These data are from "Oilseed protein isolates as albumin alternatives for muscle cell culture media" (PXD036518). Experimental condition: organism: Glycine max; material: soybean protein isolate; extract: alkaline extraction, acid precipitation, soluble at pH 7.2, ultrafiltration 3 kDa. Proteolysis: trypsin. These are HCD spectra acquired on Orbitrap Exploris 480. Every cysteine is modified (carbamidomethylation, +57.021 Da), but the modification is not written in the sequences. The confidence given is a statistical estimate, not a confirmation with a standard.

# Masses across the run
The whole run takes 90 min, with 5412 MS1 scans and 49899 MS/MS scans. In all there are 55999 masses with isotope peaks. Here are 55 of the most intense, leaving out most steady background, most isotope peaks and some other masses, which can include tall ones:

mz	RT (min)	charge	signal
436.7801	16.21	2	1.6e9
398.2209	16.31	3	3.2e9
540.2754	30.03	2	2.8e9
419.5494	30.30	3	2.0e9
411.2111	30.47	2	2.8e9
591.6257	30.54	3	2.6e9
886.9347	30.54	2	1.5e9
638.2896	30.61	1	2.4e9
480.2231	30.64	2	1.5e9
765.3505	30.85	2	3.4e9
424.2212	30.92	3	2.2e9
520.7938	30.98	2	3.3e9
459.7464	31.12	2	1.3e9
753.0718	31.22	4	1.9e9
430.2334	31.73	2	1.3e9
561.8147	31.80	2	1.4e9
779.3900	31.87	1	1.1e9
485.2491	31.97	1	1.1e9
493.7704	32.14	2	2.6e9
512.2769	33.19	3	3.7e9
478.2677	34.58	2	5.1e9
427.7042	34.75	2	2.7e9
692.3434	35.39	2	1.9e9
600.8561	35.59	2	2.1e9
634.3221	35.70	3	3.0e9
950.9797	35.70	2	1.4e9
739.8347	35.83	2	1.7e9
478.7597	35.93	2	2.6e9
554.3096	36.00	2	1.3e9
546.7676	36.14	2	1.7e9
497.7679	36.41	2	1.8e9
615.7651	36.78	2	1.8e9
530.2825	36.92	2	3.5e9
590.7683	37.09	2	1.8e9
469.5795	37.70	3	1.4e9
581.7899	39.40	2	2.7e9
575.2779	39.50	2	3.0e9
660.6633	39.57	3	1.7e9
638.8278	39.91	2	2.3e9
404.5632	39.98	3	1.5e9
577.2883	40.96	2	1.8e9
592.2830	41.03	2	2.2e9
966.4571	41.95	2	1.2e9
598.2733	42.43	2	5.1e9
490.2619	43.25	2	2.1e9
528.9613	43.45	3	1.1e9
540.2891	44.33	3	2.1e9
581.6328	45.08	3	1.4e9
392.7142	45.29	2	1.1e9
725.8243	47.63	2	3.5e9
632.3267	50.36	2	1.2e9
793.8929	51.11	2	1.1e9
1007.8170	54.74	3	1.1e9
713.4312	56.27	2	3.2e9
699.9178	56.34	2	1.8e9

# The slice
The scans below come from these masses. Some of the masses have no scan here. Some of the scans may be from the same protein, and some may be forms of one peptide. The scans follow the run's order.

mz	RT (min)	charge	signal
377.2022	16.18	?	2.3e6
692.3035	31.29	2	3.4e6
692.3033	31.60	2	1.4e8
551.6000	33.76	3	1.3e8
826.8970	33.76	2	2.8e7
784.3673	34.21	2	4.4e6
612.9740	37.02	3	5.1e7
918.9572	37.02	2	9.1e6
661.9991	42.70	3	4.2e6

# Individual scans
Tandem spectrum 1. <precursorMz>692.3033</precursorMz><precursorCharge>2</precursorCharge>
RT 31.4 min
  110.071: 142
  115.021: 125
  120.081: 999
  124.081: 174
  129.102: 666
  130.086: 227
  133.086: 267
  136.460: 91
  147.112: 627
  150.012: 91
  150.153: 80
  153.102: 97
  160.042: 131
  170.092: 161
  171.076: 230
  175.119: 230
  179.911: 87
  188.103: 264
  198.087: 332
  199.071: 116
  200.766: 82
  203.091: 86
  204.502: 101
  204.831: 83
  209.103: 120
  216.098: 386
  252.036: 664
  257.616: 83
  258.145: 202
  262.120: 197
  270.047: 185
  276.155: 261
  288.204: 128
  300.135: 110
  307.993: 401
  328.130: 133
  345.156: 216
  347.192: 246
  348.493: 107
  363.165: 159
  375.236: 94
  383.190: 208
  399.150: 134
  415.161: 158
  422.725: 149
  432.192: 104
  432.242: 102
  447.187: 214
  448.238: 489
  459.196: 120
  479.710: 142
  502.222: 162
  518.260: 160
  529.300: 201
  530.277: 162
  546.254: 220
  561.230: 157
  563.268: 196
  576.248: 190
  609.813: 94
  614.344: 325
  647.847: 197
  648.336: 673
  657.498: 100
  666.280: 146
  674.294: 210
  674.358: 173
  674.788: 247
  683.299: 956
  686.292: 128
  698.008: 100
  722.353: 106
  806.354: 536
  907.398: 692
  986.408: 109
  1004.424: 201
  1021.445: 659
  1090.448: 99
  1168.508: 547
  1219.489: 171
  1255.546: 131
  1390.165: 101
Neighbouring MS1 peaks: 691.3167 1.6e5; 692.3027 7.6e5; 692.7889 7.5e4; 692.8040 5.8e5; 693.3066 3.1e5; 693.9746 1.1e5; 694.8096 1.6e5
Fragment assignments: 147.112 (y1+) | 276.155 (y2+) | 347.192 (y3+) | 448.238 (y4+) | 563.268 (y5+) | 806.354 (y7+) | 907.398 (y8+) | 1021.445 (y9+) | 1168.508 (y10+) | 1255.546 (y11+) | 216.098 (b2+) | 363.165 (b3+) | 129.102 (y1-H2O+) | 130.086 (y1-NH3+) | 258.145 (y2-H2O+) | 1004.424 (y9-NH3+) | 502.222 (y9-H2O++) | 576.248 (y10-NH3++) | 198.087 (b2-H2O+) | 199.071 (b2-NH3+) | 345.156 (b3-H2O+) | 459.196 (b4-H2O+) | 561.230 (b5-NH3+) | 674.294 (b6-H2O+) | 1090.448 (b10-H2O+) | 1219.489 (b11-H2O+) | 188.103 (a2+) | 683.299 (prec-H2O++) | 262.120 (internal FN) | 120.081 (F immonium)
Suggested sequence: QSFNTNEDTAEK (prob. 0.99)
From: Glycinin G5 (GY5, P04347)

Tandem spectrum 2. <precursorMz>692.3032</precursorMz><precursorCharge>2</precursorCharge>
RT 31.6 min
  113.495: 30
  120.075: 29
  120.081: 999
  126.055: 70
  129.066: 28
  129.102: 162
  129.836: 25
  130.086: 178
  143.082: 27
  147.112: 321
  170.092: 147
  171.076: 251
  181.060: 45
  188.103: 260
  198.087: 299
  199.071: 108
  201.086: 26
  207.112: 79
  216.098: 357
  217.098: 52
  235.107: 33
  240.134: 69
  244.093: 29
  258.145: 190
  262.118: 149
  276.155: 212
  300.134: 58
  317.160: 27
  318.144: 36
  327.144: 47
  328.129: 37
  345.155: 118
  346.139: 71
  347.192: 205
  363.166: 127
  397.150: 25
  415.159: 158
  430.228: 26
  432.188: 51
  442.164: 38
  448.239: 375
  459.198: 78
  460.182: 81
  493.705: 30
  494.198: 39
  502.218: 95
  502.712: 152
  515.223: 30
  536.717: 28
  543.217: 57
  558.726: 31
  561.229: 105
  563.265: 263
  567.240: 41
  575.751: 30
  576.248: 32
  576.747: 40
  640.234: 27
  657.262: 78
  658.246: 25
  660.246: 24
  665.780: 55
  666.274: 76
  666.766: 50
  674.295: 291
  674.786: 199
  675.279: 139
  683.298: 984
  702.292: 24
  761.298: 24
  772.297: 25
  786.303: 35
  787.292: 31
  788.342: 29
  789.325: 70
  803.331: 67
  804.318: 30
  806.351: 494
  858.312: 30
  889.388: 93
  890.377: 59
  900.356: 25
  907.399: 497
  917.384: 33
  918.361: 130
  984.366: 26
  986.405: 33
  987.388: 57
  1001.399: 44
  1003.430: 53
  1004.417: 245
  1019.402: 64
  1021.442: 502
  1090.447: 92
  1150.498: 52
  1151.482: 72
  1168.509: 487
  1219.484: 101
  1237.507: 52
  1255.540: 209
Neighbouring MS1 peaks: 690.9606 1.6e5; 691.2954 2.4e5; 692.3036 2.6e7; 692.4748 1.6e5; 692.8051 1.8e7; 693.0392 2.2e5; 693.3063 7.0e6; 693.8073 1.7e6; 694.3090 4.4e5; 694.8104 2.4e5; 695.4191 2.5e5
The same precursor as scan 1 and at about the same time. The peaks in common include that scan's y3+, y4+, y5+, y7+, y8+, y9+, y10+ and y11+.
Fragment assignments: 147.112 (y1+) | 276.155 (y2+) | 347.192 (y3+) | 448.239 (y4+) | 563.265 (y5+) | 806.351 (y7+) | 907.399 (y8+) | 1021.442 (y9+) | 1168.509 (y10+) | 1255.540 (y11+) | 216.098 (b2+) | 363.166 (b3+) | 129.102 (y1-H2O+) | 130.086 (y1-NH3+) | 258.145 (y2-H2O+) | 430.228 (y4-H2O+) | 788.342 (y7-H2O+) | 789.325 (y7-NH3+) | 889.388 (y8-H2O+) | 890.377 (y8-NH3+) | 1003.430 (y9-H2O+) | 1004.417 (y9-NH3+) | 502.218 (y9-H2O++) | 502.712 (y9-NH3++) | 1150.498 (y10-H2O+) | 1151.482 (y10-NH3+) | 575.751 (y10-H2O++) | 576.248 (y10-NH3++) | 198.087 (b2-H2O+) | 199.071 (b2-NH3+) | 345.155 (b3-H2O+) | 346.139 (b3-NH3+) | 459.198 (b4-H2O+) | 460.182 (b4-NH3+) | 561.229 (b5-NH3+) | 674.295 (b6-H2O+) | 803.331 (b7-H2O+) | 804.318 (b7-NH3+) | 918.361 (b8-H2O+) | 1019.402 (b9-H2O+) | 1090.447 (b10-H2O+) | 1219.484 (b11-H2O+) | 188.103 (a2+) | 683.298 (prec-H2O++) | 201.086 (internal AE) | 207.112 (internal SF-CO) | 217.098 (internal SF-H2O) | 235.107 (internal SF) | 244.093 (internal NE) | 262.118 (internal FN) | 120.081 (F immonium) | 576.747 (y10-NH3++ isotope)
Suggested sequence: QSFNTNEDTAEK (prob. 0.99)
From: Glycinin G5 (GY5, P04347)

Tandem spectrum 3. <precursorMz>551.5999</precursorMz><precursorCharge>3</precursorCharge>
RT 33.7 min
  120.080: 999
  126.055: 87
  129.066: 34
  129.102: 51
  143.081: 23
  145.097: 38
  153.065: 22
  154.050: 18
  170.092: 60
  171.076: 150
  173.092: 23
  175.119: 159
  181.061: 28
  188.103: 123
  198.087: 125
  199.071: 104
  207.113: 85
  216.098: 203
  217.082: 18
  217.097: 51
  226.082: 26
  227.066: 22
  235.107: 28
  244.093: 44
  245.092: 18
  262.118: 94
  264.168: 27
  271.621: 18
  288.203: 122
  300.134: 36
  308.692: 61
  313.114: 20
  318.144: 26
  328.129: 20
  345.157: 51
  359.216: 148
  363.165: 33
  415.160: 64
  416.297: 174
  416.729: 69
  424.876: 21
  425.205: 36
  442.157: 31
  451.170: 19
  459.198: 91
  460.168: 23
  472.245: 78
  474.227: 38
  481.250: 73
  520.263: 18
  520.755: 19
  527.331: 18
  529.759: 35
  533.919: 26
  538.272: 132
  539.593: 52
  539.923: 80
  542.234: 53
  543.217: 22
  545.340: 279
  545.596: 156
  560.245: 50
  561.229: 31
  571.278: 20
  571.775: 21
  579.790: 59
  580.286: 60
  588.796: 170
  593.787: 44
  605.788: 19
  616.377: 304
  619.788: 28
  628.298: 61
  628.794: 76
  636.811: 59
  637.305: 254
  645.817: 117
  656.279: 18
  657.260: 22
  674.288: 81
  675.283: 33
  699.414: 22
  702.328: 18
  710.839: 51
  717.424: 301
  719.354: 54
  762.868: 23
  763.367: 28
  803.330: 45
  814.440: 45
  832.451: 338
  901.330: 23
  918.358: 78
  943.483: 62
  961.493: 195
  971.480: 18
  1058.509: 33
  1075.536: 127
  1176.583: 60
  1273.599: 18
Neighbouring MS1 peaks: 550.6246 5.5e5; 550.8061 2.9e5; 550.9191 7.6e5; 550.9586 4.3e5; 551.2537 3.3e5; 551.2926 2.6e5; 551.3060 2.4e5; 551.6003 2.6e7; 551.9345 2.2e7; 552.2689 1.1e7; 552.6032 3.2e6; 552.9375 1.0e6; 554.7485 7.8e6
Compared with scan 1, this peptide measures about 269.19 Da heavier. The peaks in common include that scan's b2+ and b3+. Moved by the same mass: that scan's y1+ to 416.297 (y3+ here), y2+ to 545.340 (y4+ here), y3+ to 616.377 (y5+ here), y4+ to 717.424 (y6+ here), y5+ to 832.451 (y7+ here).
Fragment assignments: 175.119 (y1+) | 288.203 (y2+) | 416.297 (y3+) | 545.340 (y4+) | 616.377 (y5+) | 308.692 (y5++) | 717.424 (y6+) | 359.216 (y6++) | 832.451 (y7+) | 416.729 (y7++) | 961.493 (y8+) | 481.250 (y8++) | 1075.536 (y9+) | 538.272 (y9++) | 1176.583 (y10+) | 588.796 (y10++) | 645.817 (y11++) | 719.354 (y12++) | 762.868 (y13++) | 216.098 (b2+) | 363.165 (b3+) | 527.331 (y4-H2O+) | 264.168 (y4-H2O++) | 699.414 (y6-H2O+) | 814.440 (y7-H2O+) | 943.483 (y8-H2O+) | 472.245 (y8-H2O++) | 1058.509 (y9-NH3+) | 529.759 (y9-NH3++) | 579.790 (y10-H2O++) | 580.286 (y10-NH3++) | 1273.599 (y11-NH3+) | 636.811 (y11-H2O++) | 637.305 (y11-NH3++) | 710.839 (y12-NH3++) | 198.087 (b2-H2O+) | 199.071 (b2-NH3+) | 345.157 (b3-H2O+) | 459.198 (b4-H2O+) | 560.245 (b5-H2O+) | 561.229 (b5-NH3+) | 674.288 (b6-H2O+) | 803.330 (b7-H2O+) | 918.358 (b8-H2O+) | 188.103 (a2+) | 545.596 (prec-H2O+++) | 145.097 (internal TA-CO) | 173.092 (internal TA) | 207.113 (internal SF-CO) | 217.082 (internal DT) | 217.097 (internal SF-H2O) | 226.082 (internal NE-H2O) | 235.107 (internal SF) | 244.093 (internal NE) | 262.118 (internal FN) | 460.168 (internal TNED) | 120.080 (F immonium) | 763.367 (y13++ isotope)
Suggested sequence: QSFNTNEDTAEKLR (prob. 0.99)
From: Glycinin G5 (GY5, P04347)

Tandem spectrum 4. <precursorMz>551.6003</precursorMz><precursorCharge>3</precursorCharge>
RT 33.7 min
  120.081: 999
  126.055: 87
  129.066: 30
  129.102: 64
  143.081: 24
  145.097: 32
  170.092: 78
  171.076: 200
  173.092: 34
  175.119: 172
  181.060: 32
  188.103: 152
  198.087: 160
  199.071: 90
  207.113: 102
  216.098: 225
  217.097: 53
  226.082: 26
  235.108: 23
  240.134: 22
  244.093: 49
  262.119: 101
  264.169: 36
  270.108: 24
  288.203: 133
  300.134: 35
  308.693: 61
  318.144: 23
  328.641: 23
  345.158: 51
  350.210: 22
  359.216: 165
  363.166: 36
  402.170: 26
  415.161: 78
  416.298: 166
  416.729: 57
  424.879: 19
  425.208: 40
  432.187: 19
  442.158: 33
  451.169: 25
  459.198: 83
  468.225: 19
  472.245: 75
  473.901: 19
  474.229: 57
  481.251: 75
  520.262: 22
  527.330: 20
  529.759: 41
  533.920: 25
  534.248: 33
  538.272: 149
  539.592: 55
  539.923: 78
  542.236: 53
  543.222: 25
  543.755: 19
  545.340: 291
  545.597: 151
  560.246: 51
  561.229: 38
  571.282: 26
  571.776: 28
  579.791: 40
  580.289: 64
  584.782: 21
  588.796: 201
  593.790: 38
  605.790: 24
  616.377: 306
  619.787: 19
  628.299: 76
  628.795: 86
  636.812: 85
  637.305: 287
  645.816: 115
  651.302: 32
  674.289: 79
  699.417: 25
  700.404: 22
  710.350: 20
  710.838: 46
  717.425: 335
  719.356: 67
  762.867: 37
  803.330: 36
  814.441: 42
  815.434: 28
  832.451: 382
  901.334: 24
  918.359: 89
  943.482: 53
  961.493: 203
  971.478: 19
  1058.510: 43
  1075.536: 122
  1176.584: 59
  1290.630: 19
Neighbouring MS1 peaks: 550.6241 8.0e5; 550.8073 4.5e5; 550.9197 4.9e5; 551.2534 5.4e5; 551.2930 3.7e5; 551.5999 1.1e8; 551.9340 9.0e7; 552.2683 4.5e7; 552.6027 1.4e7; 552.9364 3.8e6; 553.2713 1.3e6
Same precursor as scan 3 and at about the same time. The peaks in common include scan 3's y8++, y9+, y9++, y10+, y10++, y11++, y12++ and y13++.
Fragment assignments: 175.119 (y1+) | 288.203 (y2+) | 416.298 (y3+) | 545.340 (y4+) | 616.377 (y5+) | 308.693 (y5++) | 717.425 (y6+) | 359.216 (y6++) | 832.451 (y7+) | 416.729 (y7++) | 961.493 (y8+) | 481.251 (y8++) | 1075.536 (y9+) | 538.272 (y9++) | 1176.584 (y10+) | 588.796 (y10++) | 1290.630 (y11+) | 645.816 (y11++) | 719.356 (y12++) | 762.867 (y13++) | 216.098 (b2+) | 363.166 (b3+) | 527.330 (y4-H2O+) | 264.169 (y4-H2O++) | 699.417 (y6-H2O+) | 700.404 (y6-NH3+) | 350.210 (y6-H2O++) | 814.441 (y7-H2O+) | 943.482 (y8-H2O+) | 472.245 (y8-H2O++) | 1058.510 (y9-NH3+) | 529.759 (y9-NH3++) | 579.791 (y10-H2O++) | 636.812 (y11-H2O++) | 637.305 (y11-NH3++) | 710.350 (y12-H2O++) | 710.838 (y12-NH3++) | 198.087 (b2-H2O+) | 199.071 (b2-NH3+) | 345.158 (b3-H2O+) | 459.198 (b4-H2O+) | 560.246 (b5-H2O+) | 561.229 (b5-NH3+) | 674.289 (b6-H2O+) | 803.330 (b7-H2O+) | 918.359 (b8-H2O+) | 188.103 (a2+) | 545.597 (prec-H2O+++) | 145.097 (internal TA-CO) | 173.092 (internal TA) | 207.113 (internal SF-CO) | 217.097 (internal SF-H2O) | 226.082 (internal NE-H2O) | 235.108 (internal SF) | 244.093 (internal NE) | 262.119 (internal FN) | 120.081 (F immonium)
Suggested sequence: QSFNTNEDTAEKLR (prob. 0.99)
From: Glycinin G5 (GY5, P04347)

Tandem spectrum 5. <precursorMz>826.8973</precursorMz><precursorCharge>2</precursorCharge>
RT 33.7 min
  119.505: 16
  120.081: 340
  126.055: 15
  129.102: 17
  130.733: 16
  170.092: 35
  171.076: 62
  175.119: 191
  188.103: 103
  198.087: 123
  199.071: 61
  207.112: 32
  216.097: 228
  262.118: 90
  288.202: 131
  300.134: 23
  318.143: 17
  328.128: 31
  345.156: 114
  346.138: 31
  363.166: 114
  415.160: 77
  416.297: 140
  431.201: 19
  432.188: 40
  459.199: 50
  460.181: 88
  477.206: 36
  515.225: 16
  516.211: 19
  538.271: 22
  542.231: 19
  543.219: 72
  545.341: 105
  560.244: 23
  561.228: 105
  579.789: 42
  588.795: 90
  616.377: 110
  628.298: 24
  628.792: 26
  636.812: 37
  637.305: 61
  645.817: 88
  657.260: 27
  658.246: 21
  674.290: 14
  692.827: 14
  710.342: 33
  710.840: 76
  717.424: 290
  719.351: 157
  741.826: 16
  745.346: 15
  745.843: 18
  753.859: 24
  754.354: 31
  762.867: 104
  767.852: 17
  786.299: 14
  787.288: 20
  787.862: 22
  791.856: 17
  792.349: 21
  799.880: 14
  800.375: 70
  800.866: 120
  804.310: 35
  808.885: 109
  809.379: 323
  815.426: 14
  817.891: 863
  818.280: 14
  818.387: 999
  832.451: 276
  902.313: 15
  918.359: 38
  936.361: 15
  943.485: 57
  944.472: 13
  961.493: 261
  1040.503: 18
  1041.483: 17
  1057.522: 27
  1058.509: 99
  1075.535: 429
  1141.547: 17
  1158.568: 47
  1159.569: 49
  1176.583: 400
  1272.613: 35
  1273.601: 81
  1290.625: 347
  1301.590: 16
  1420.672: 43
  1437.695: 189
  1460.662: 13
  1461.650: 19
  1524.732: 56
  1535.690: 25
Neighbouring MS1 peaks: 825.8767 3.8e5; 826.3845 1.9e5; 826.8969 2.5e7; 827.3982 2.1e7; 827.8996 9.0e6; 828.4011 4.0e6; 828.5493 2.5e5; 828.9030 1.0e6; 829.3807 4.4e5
Same neutral mass as scan 4, at another charge and at about the same time. Shared peaks include that scan's y9+, y9++, y10+, y10++, y11+, y11++, y12++ and y13++.
Fragment assignments: 175.119 (y1+) | 288.202 (y2+) | 416.297 (y3+) | 545.341 (y4+) | 616.377 (y5+) | 717.424 (y6+) | 832.451 (y7+) | 961.493 (y8+) | 1075.535 (y9+) | 538.271 (y9++) | 1176.583 (y10+) | 588.795 (y10++) | 1290.625 (y11+) | 645.817 (y11++) | 1437.695 (y12+) | 719.351 (y12++) | 1524.732 (y13+) | 762.867 (y13++) | 216.097 (b2+) | 363.166 (b3+) | 477.206 (b4+) | 936.361 (b8+) | 815.426 (y7-NH3+) | 943.485 (y8-H2O+) | 944.472 (y8-NH3+) | 1057.522 (y9-H2O+) | 1058.509 (y9-NH3+) | 1158.568 (y10-H2O+) | 579.789 (y10-H2O++) | 1272.613 (y11-H2O+) | 1273.601 (y11-NH3+) | 636.812 (y11-H2O++) | 637.305 (y11-NH3++) | 1420.672 (y12-NH3+) | 710.342 (y12-H2O++) | 710.840 (y12-NH3++) | 753.859 (y13-H2O++) | 754.354 (y13-NH3++) | 198.087 (b2-H2O+) | 199.071 (b2-NH3+) | 345.156 (b3-H2O+) | 346.138 (b3-NH3+) | 459.199 (b4-H2O+) | 460.181 (b4-NH3+) | 560.244 (b5-H2O+) | 561.228 (b5-NH3+) | 674.290 (b6-H2O+) | 804.310 (b7-NH3+) | 918.359 (b8-H2O+) | 1460.662 (b13-H2O+) | 1461.650 (b13-NH3+) | 188.103 (a2+) | 817.891 (prec-H2O++) | 818.387 (prec-NH3++) | 262.118 (internal FN) | 120.081 (F immonium) | 1159.569 (y10-H2O+ isotope)
Suggested sequence: QSFNTNEDTAEKLR (prob. 0.99)
From: Glycinin G5 (GY5, P04347)

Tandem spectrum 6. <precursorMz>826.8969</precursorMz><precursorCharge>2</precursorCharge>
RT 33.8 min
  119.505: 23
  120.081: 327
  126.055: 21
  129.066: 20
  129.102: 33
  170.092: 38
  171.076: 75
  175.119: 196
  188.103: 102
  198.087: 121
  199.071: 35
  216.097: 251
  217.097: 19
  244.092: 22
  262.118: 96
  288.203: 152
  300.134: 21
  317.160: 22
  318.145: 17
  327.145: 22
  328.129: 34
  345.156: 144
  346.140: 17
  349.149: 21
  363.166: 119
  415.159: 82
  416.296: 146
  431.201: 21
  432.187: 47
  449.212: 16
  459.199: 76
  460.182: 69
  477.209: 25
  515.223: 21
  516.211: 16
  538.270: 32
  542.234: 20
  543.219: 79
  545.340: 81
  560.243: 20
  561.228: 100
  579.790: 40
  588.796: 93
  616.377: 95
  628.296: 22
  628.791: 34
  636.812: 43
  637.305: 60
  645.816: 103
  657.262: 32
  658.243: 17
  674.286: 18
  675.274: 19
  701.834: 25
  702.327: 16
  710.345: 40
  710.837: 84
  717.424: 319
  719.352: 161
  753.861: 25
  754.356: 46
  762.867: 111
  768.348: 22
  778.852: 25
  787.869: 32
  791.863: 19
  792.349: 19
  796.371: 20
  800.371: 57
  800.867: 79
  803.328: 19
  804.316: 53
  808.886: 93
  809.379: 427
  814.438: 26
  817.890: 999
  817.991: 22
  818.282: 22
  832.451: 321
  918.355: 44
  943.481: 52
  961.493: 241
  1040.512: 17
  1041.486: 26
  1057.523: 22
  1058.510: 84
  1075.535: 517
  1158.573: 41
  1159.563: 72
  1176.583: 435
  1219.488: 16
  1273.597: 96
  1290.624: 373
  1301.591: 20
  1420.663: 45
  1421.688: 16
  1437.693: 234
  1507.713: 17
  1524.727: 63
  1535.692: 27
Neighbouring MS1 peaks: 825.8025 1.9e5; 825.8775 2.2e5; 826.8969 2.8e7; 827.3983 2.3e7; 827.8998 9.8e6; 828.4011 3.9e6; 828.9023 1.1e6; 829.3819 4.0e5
Same neutral mass as scan 4, in a different charge state and at about the same time. Shared peaks include that scan's y9+, y9++, y10+, y10++, y11+, y11++, y12++ and y13++.
Fragment assignments: 175.119 (y1+) | 288.203 (y2+) | 416.296 (y3+) | 545.340 (y4+) | 616.377 (y5+) | 717.424 (y6+) | 832.451 (y7+) | 961.493 (y8+) | 1075.535 (y9+) | 538.270 (y9++) | 1176.583 (y10+) | 588.796 (y10++) | 1290.624 (y11+) | 645.816 (y11++) | 1437.693 (y12+) | 719.352 (y12++) | 1524.727 (y13+) | 762.867 (y13++) | 216.097 (b2+) | 363.166 (b3+) | 477.209 (b4+) | 814.438 (y7-H2O+) | 943.481 (y8-H2O+) | 1057.523 (y9-H2O+) | 1058.510 (y9-NH3+) | 1158.573 (y10-H2O+) | 1159.563 (y10-NH3+) | 579.790 (y10-H2O++) | 1273.597 (y11-NH3+) | 636.812 (y11-H2O++) | 637.305 (y11-NH3++) | 1420.663 (y12-NH3+) | 710.345 (y12-H2O++) | 710.837 (y12-NH3++) | 1507.713 (y13-NH3+) | 753.861 (y13-H2O++) | 754.356 (y13-NH3++) | 198.087 (b2-H2O+) | 199.071 (b2-NH3+) | 345.156 (b3-H2O+) | 346.140 (b3-NH3+) | 459.199 (b4-H2O+) | 460.182 (b4-NH3+) | 560.243 (b5-H2O+) | 561.228 (b5-NH3+) | 674.286 (b6-H2O+) | 675.274 (b6-NH3+) | 803.328 (b7-H2O+) | 804.316 (b7-NH3+) | 918.355 (b8-H2O+) | 1219.488 (b11-H2O+) | 188.103 (a2+) | 449.212 (a4+) | 817.890 (prec-H2O++) | 244.092 (internal NE) | 262.118 (internal FN) | 349.149 (internal SFN) | 120.081 (F immonium)
Suggested sequence: QSFNTNEDTAEKLR (prob. 0.99)
From: Glycinin G5 (GY5, P04347)

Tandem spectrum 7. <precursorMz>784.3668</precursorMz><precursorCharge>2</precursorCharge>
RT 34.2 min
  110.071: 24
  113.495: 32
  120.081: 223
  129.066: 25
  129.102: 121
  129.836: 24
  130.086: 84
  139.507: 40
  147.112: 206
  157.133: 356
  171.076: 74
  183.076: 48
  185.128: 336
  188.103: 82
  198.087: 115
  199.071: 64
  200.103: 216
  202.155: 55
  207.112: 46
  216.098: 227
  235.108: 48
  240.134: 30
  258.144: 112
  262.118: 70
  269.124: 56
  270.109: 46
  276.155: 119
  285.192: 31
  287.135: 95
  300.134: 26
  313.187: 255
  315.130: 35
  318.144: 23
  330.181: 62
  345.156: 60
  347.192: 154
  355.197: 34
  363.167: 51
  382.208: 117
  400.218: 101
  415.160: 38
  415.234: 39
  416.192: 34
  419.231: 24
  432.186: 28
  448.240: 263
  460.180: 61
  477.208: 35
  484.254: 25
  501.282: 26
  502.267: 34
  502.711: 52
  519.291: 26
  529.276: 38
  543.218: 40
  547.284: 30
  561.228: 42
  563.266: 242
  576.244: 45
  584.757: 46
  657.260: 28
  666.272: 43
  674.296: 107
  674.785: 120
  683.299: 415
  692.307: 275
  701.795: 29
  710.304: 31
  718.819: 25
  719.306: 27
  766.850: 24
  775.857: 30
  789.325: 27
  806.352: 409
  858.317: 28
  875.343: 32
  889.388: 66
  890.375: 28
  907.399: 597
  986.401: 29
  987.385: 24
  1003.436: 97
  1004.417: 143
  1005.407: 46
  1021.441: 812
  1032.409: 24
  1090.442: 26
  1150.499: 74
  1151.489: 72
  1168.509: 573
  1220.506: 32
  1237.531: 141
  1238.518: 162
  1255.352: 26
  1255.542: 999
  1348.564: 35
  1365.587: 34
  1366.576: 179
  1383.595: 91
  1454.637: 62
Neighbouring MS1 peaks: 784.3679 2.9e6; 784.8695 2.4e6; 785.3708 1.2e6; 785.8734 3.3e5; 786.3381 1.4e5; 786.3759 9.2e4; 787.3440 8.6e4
Against scan 1, the neutral mass is about 184.13 Da heavier. Shared peaks include that scan's y3+, y4+, y5+, y7+, y8+, y9+, y10+ and y11+. Shifted by that mass: that scan's b2+ to 400.218 (b4+ here), b3+ to 547.284 (b5+ here).
Fragment assignments: 147.112 (y1+) | 276.155 (y2+) | 347.192 (y3+) | 448.240 (y4+) | 563.266 (y5+) | 692.307 (y6+) | 806.352 (y7+) | 907.399 (y8+) | 1021.441 (y9+) | 1168.509 (y10+) | 584.757 (y10++) | 1255.542 (y11+) | 1383.595 (y12+) | 1454.637 (y13+) | 185.128 (b2+) | 313.187 (b3+) | 400.218 (b4+) | 547.284 (b5+) | 129.102 (y1-H2O+) | 130.086 (y1-NH3+) | 258.144 (y2-H2O+) | 674.296 (y6-H2O+) | 789.325 (y7-NH3+) | 889.388 (y8-H2O+) | 890.375 (y8-NH3+) | 1003.436 (y9-H2O+) | 1004.417 (y9-NH3+) | 502.711 (y9-NH3++) | 1150.499 (y10-H2O+) | 1151.489 (y10-NH3+) | 576.244 (y10-NH3++) | 1237.531 (y11-H2O+) | 1238.518 (y11-NH3+) | 1365.587 (y12-H2O+) | 1366.576 (y12-NH3+) | 683.299 (y12-H2O++) | 718.819 (y13-H2O++) | 719.306 (y13-NH3++) | 382.208 (b4-H2O+) | 529.276 (b5-H2O+) | 157.133 (a2+) | 285.192 (a3+) | 519.291 (a5+) | 775.857 (prec-NH3++) | 188.103 (internal QS-CO) | 198.087 (internal QS-H2O) | 200.103 (internal AQ) | 207.112 (internal SF-CO) | 216.098 (internal QS) | 235.108 (internal SF) | 262.118 (internal FN) | 269.124 (internal AQS-H2O) | 287.135 (internal AQS) | 345.156 (internal QSF-H2O) | 363.167 (internal QSF) | 477.208 (internal QSFN) | 120.081 (F immonium)
Suggested sequence: LAQSFNTNEDTAEK (prob. 0.99)
From: Glycinin G5 (GY5, P04347)

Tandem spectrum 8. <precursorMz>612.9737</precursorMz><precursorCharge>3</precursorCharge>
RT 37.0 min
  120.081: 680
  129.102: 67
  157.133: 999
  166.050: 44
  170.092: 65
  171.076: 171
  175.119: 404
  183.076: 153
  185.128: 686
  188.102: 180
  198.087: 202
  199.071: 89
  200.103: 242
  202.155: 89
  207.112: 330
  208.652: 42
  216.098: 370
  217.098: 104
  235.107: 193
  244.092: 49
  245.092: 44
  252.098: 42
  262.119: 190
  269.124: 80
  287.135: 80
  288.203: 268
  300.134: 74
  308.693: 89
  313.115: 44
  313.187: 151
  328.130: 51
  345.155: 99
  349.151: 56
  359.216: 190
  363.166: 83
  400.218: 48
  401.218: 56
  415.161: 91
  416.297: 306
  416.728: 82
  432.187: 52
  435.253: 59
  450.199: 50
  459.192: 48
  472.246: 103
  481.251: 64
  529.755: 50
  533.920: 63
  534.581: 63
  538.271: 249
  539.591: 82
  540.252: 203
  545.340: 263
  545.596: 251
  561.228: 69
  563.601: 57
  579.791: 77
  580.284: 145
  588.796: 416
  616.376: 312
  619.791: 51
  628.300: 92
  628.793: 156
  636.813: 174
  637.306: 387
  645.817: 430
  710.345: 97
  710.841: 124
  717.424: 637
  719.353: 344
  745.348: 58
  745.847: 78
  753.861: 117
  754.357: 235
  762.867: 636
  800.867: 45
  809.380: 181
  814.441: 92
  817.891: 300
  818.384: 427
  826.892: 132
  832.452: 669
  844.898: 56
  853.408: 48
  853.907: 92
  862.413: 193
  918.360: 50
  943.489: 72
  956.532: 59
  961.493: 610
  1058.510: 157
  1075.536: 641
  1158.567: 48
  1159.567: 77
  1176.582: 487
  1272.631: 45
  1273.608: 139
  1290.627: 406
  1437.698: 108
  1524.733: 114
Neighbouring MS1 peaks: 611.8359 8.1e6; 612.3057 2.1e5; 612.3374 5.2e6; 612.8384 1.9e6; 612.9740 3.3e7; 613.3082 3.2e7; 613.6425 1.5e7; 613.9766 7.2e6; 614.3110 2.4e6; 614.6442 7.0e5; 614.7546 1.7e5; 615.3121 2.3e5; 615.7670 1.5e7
Against scan 5, this peptide measures about 184.12 Da heavier. Recurring here: that scan's y10+, y10++, y11+, y11++, y12+, y12++, y13+ and y13++. Moved by the same mass: that scan's b2+ to 400.218 (b4+ here).
Fragment assignments: 175.119 (y1+) | 288.203 (y2+) | 416.297 (y3+) | 208.652 (y3++) | 545.340 (y4+) | 616.376 (y5+) | 308.693 (y5++) | 717.424 (y6+) | 359.216 (y6++) | 832.452 (y7+) | 416.728 (y7++) | 961.493 (y8+) | 481.251 (y8++) | 1075.536 (y9+) | 538.271 (y9++) | 1176.582 (y10+) | 588.796 (y10++) | 1290.627 (y11+) | 645.817 (y11++) | 1437.698 (y12+) | 719.353 (y12++) | 1524.733 (y13+) | 762.867 (y13++) | 826.892 (y14++) | 862.413 (y15++) | 185.128 (b2+) | 313.187 (b3+) | 400.218 (b4+) | 814.441 (y7-H2O+) | 943.489 (y8-H2O+) | 472.246 (y8-H2O++) | 1058.510 (y9-NH3+) | 529.755 (y9-NH3++) | 1158.567 (y10-H2O+) | 1159.567 (y10-NH3+) | 579.791 (y10-H2O++) | 580.284 (y10-NH3++) | 1273.608 (y11-NH3+) | 636.813 (y11-H2O++) | 637.306 (y11-NH3++) | 710.345 (y12-H2O++) | 710.841 (y12-NH3++) | 753.861 (y13-H2O++) | 754.357 (y13-NH3++) | 817.891 (y14-H2O++) | 818.384 (y14-NH3++) | 853.408 (y15-H2O++) | 853.907 (y15-NH3++) | 745.348 (b7-NH3+) | 157.133 (a2+) | 188.102 (internal QS-CO) | 198.087 (internal QS-H2O) | 200.103 (internal AQ) | 207.112 (internal SF-CO) | 216.098 (internal QS) | 217.098 (internal SF-H2O) | 235.107 (internal SF) | 244.092 (internal NE) | 262.119 (internal FN) | 269.124 (internal AQS-H2O) | 287.135 (internal AQS) | 345.155 (internal QSF-H2O) | 349.151 (internal SFN) | 363.166 (internal QSF) | 450.199 (internal SFNT) | 120.081 (F immonium)
Suggested sequence: LAQSFNTNEDTAEKLR (prob. 0.99)
From: Glycinin G5 (GY5, P04347)

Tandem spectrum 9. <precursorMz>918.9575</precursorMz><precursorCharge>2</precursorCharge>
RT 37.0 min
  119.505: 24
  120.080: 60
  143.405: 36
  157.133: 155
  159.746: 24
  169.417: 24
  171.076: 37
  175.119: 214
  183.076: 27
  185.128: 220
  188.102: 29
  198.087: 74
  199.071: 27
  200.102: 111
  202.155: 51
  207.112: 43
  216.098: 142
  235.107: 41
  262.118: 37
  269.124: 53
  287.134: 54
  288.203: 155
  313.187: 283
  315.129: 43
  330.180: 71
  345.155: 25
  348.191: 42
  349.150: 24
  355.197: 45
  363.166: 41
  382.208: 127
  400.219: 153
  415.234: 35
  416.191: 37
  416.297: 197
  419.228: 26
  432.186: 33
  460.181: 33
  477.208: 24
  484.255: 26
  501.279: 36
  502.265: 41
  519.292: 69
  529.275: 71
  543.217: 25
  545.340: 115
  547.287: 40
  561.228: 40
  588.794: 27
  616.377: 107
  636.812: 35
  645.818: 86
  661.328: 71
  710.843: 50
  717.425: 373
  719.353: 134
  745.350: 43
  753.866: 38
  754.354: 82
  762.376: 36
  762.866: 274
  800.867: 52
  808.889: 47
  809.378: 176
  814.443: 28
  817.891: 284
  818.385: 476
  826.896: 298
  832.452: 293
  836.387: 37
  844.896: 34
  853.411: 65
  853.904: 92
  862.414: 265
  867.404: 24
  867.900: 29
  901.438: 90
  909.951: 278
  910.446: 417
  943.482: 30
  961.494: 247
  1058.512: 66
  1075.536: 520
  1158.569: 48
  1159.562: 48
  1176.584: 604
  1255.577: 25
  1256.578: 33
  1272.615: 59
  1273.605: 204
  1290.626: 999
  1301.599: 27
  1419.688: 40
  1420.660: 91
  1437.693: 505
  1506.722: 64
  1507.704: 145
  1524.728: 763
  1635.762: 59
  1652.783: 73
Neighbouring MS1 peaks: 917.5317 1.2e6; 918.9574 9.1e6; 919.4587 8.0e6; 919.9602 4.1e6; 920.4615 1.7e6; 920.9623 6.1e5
The same neutral mass as scan 8, in a different charge state and at about the same time. The peaks in common include that scan's y11+, y11++, y12+, y12++, y13+, y13++, y14++ and y15++.
Fragment assignments: 175.119 (y1+) | 288.203 (y2+) | 416.297 (y3+) | 545.340 (y4+) | 616.377 (y5+) | 717.425 (y6+) | 832.452 (y7+) | 961.494 (y8+) | 1075.536 (y9+) | 1176.584 (y10+) | 588.794 (y10++) | 1290.626 (y11+) | 645.818 (y11++) | 1437.693 (y12+) | 719.353 (y12++) | 1524.728 (y13+) | 762.866 (y13++) | 1652.783 (y14+) | 826.896 (y14++) | 862.414 (y15++) | 185.128 (b2+) | 313.187 (b3+) | 400.219 (b4+) | 547.287 (b5+) | 661.328 (b6+) | 762.376 (b7+) | 814.443 (y7-H2O+) | 943.482 (y8-H2O+) | 1058.512 (y9-NH3+) | 1158.569 (y10-H2O+) | 1159.562 (y10-NH3+) | 1272.615 (y11-H2O+) | 1273.605 (y11-NH3+) | 636.812 (y11-H2O++) | 1419.688 (y12-H2O+) | 1420.660 (y12-NH3+) | 710.843 (y12-NH3++) | 1506.722 (y13-H2O+) | 1507.704 (y13-NH3+) | 753.866 (y13-H2O++) | 754.354 (y13-NH3++) | 1635.762 (y14-NH3+) | 817.891 (y14-H2O++) | 818.385 (y14-NH3++) | 853.411 (y15-H2O++) | 853.904 (y15-NH3++) | 382.208 (b4-H2O+) | 529.275 (b5-H2O+) | 745.350 (b7-NH3+) | 157.133 (a2+) | 519.292 (a5+) | 909.951 (prec-H2O++) | 910.446 (prec-NH3++) | 188.102 (internal QS-CO) | 198.087 (internal QS-H2O) | 200.102 (internal AQ) | 207.112 (internal SF-CO) | 216.098 (internal QS) | 235.107 (internal SF) | 262.118 (internal FN) | 269.124 (internal AQS-H2O) | 287.134 (internal AQS) | 345.155 (internal QSF-H2O) | 349.150 (internal SFN) | 363.166 (internal QSF) | 477.208 (internal QSFN) | 120.080 (F immonium)
Suggested sequence: LAQSFNTNEDTAEKLR (prob. 0.99)
From: Glycinin G5 (GY5, P04347)

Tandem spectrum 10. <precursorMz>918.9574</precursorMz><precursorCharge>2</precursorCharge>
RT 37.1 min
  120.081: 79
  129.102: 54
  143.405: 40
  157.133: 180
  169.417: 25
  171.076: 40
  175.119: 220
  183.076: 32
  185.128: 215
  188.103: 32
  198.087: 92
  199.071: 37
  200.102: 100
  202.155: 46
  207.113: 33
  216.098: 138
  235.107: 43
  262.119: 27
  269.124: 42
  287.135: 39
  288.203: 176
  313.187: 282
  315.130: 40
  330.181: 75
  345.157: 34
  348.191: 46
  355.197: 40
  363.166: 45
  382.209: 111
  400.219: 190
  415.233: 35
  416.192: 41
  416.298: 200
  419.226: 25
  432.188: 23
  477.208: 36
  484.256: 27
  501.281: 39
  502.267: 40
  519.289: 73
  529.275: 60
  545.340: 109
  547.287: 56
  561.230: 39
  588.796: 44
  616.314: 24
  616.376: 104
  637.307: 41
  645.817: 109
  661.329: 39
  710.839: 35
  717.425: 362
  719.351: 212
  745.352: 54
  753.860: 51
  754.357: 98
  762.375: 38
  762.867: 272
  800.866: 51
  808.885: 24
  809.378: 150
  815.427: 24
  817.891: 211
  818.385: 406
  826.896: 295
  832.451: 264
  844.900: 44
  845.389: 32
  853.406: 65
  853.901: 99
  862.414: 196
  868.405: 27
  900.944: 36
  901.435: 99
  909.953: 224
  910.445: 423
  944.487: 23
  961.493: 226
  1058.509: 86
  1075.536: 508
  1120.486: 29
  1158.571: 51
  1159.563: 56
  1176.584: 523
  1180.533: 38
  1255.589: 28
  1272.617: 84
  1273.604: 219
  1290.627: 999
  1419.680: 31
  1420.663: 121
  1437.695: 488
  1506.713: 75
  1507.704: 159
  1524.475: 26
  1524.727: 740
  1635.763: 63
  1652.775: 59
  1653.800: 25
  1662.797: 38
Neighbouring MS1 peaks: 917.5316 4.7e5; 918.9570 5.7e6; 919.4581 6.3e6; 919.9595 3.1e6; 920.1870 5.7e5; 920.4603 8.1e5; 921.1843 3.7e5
Same precursor as scan 9 and at about the same time. Recurring here: that scan's y11++, y12+, y12++, y13+, y13++, y14+, y14++ and y15++.
Fragment assignments: 175.119 (y1+) | 288.203 (y2+) | 416.298 (y3+) | 545.340 (y4+) | 616.376 (y5+) | 717.425 (y6+) | 832.451 (y7+) | 961.493 (y8+) | 1075.536 (y9+) | 1176.584 (y10+) | 588.796 (y10++) | 1290.627 (y11+) | 645.817 (y11++) | 1437.695 (y12+) | 719.351 (y12++) | 1524.727 (y13+) | 762.867 (y13++) | 1652.775 (y14+) | 826.896 (y14++) | 862.414 (y15++) | 185.128 (b2+) | 313.187 (b3+) | 400.219 (b4+) | 547.287 (b5+) | 661.329 (b6+) | 762.375 (b7+) | 1120.486 (b10+) | 1662.797 (b15+) | 815.427 (y7-NH3+) | 1058.509 (y9-NH3+) | 1158.571 (y10-H2O+) | 1159.563 (y10-NH3+) | 1272.617 (y11-H2O+) | 1273.604 (y11-NH3+) | 637.307 (y11-NH3++) | 1419.680 (y12-H2O+) | 1420.663 (y12-NH3+) | 710.839 (y12-NH3++) | 1506.713 (y13-H2O+) | 1507.704 (y13-NH3+) | 753.860 (y13-H2O++) | 754.357 (y13-NH3++) | 1635.763 (y14-NH3+) | 817.891 (y14-H2O++) | 818.385 (y14-NH3++) | 853.406 (y15-H2O++) | 853.901 (y15-NH3++) | 382.209 (b4-H2O+) | 529.275 (b5-H2O+) | 745.352 (b7-NH3+) | 157.133 (a2+) | 519.289 (a5+) | 909.953 (prec-H2O++) | 910.445 (prec-NH3++) | 188.103 (internal QS-CO) | 198.087 (internal QS-H2O) | 200.102 (internal AQ) | 207.113 (internal SF-CO) | 216.098 (internal QS) | 235.107 (internal SF) | 262.119 (internal FN) | 269.124 (internal AQS-H2O) | 287.135 (internal AQS) | 345.157 (internal QSF-H2O) | 363.166 (internal QSF) | 477.208 (internal QSFN) | 120.081 (F immonium)
Suggested sequence: LAQSFNTNEDTAEKLR (prob. 0.99)
From: Glycinin G5 (GY5, P04347)

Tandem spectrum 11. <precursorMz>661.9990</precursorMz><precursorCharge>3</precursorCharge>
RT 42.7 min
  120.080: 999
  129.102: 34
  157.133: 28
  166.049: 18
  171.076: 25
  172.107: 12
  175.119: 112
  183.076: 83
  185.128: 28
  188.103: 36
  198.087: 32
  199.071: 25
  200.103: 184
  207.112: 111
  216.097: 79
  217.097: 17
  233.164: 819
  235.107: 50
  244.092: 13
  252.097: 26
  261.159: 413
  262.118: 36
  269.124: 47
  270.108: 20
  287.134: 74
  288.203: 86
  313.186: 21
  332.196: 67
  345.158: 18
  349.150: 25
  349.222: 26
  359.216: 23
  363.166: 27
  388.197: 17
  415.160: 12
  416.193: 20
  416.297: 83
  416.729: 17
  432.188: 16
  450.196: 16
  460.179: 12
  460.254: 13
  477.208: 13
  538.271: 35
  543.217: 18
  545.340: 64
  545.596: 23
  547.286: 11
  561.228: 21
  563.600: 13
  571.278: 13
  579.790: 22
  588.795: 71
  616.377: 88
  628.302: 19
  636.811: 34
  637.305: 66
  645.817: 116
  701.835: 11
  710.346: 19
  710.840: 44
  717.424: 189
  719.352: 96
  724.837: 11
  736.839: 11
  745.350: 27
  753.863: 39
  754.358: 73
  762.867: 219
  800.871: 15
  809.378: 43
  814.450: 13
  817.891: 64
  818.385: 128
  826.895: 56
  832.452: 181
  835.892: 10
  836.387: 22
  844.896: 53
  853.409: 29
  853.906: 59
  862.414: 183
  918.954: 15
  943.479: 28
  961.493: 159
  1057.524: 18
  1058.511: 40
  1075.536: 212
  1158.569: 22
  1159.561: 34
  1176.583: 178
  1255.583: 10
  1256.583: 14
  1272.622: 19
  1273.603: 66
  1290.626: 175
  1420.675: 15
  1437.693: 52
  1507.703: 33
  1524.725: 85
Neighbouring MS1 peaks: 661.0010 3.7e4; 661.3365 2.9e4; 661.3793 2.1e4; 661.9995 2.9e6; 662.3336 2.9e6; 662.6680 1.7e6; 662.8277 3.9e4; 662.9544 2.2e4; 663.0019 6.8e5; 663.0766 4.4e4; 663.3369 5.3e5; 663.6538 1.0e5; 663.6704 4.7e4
Compared with scan 9, this peptide measures about 147.07 Da heavier. Shared peaks include scan 9's y11+, y11++, y12+, y12++, y13+, y13++, y14++ and y15++. Shifted by that mass: scan 9's b2+ to 332.196 (b3+ here), b3+ to 460.254 (b4+ here), b4+ to 547.286 (b5+ here).
Fragment assignments: 175.119 (y1+) | 288.203 (y2+) | 416.297 (y3+) | 545.340 (y4+) | 616.377 (y5+) | 717.424 (y6+) | 359.216 (y6++) | 832.452 (y7+) | 416.729 (y7++) | 961.493 (y8+) | 1075.536 (y9+) | 538.271 (y9++) | 1176.583 (y10+) | 588.795 (y10++) | 1290.626 (y11+) | 645.817 (y11++) | 1437.693 (y12+) | 719.352 (y12++) | 1524.725 (y13+) | 762.867 (y13++) | 826.895 (y14++) | 862.414 (y15++) | 918.954 (y16++) | 261.159 (b2+) | 332.196 (b3+) | 460.254 (b4+) | 547.286 (b5+) | 943.479 (y8-H2O+) | 1057.524 (y9-H2O+) | 1058.511 (y9-NH3+) | 1158.569 (y10-H2O+) | 1159.561 (y10-NH3+) | 579.790 (y10-H2O++) | 1272.622 (y11-H2O+) | 1273.603 (y11-NH3+) | 636.811 (y11-H2O++) | 637.305 (y11-NH3++) | 1420.675 (y12-NH3+) | 710.346 (y12-H2O++) | 710.840 (y12-NH3++) | 1507.703 (y13-NH3+) | 753.863 (y13-H2O++) | 754.358 (y13-NH3++) | 817.891 (y14-H2O++) | 818.385 (y14-NH3++) | 853.409 (y15-H2O++) | 853.906 (y15-NH3++) | 233.164 (a2+) | 157.133 (internal LA-CO) | 172.107 (internal AQ-CO) | 185.128 (internal LA) | 188.103 (internal QS-CO) | 198.087 (internal QS-H2O) | 200.103 (internal AQ) | 207.112 (internal SF-CO) | 216.097 (internal QS) | 217.097 (internal SF-H2O) | 235.107 (internal SF) | 244.092 (internal NE) | 262.118 (internal FN) | 269.124 (internal AQS-H2O) | 287.134 (internal AQS) | 313.186 (internal LAQ) | 349.150 (internal SFN) | 363.166 (internal QSF) | 450.196 (internal SFNT) | 477.208 (internal QSFN) | 120.080 (F immonium)
Suggested sequence: FLAQSFNTNEDTAEKLR (prob. 0.99)
From: Glycinin G5 (GY5, P04347)

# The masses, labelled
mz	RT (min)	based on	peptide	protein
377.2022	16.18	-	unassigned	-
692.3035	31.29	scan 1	QSFNTNEDTAEK	GY5
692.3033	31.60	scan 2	QSFNTNEDTAEK	GY5
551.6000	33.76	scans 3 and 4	QSFNTNEDTAEKLR	GY5
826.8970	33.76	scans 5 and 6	QSFNTNEDTAEKLR	GY5
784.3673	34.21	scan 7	LAQSFNTNEDTAEK	GY5
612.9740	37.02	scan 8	LAQSFNTNEDTAEKLR	GY5
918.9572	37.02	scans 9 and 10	LAQSFNTNEDTAEKLR	GY5
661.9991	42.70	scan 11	FLAQSFNTNEDTAEKLR	GY5

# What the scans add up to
- Scans 1, 2, 3, 4, 5, 6, 7, 8, 9, 10 and 11: 5 peptides of Glycinin G5 (GY5, P04347). These scans cover residues 236-252 of its 516 residues.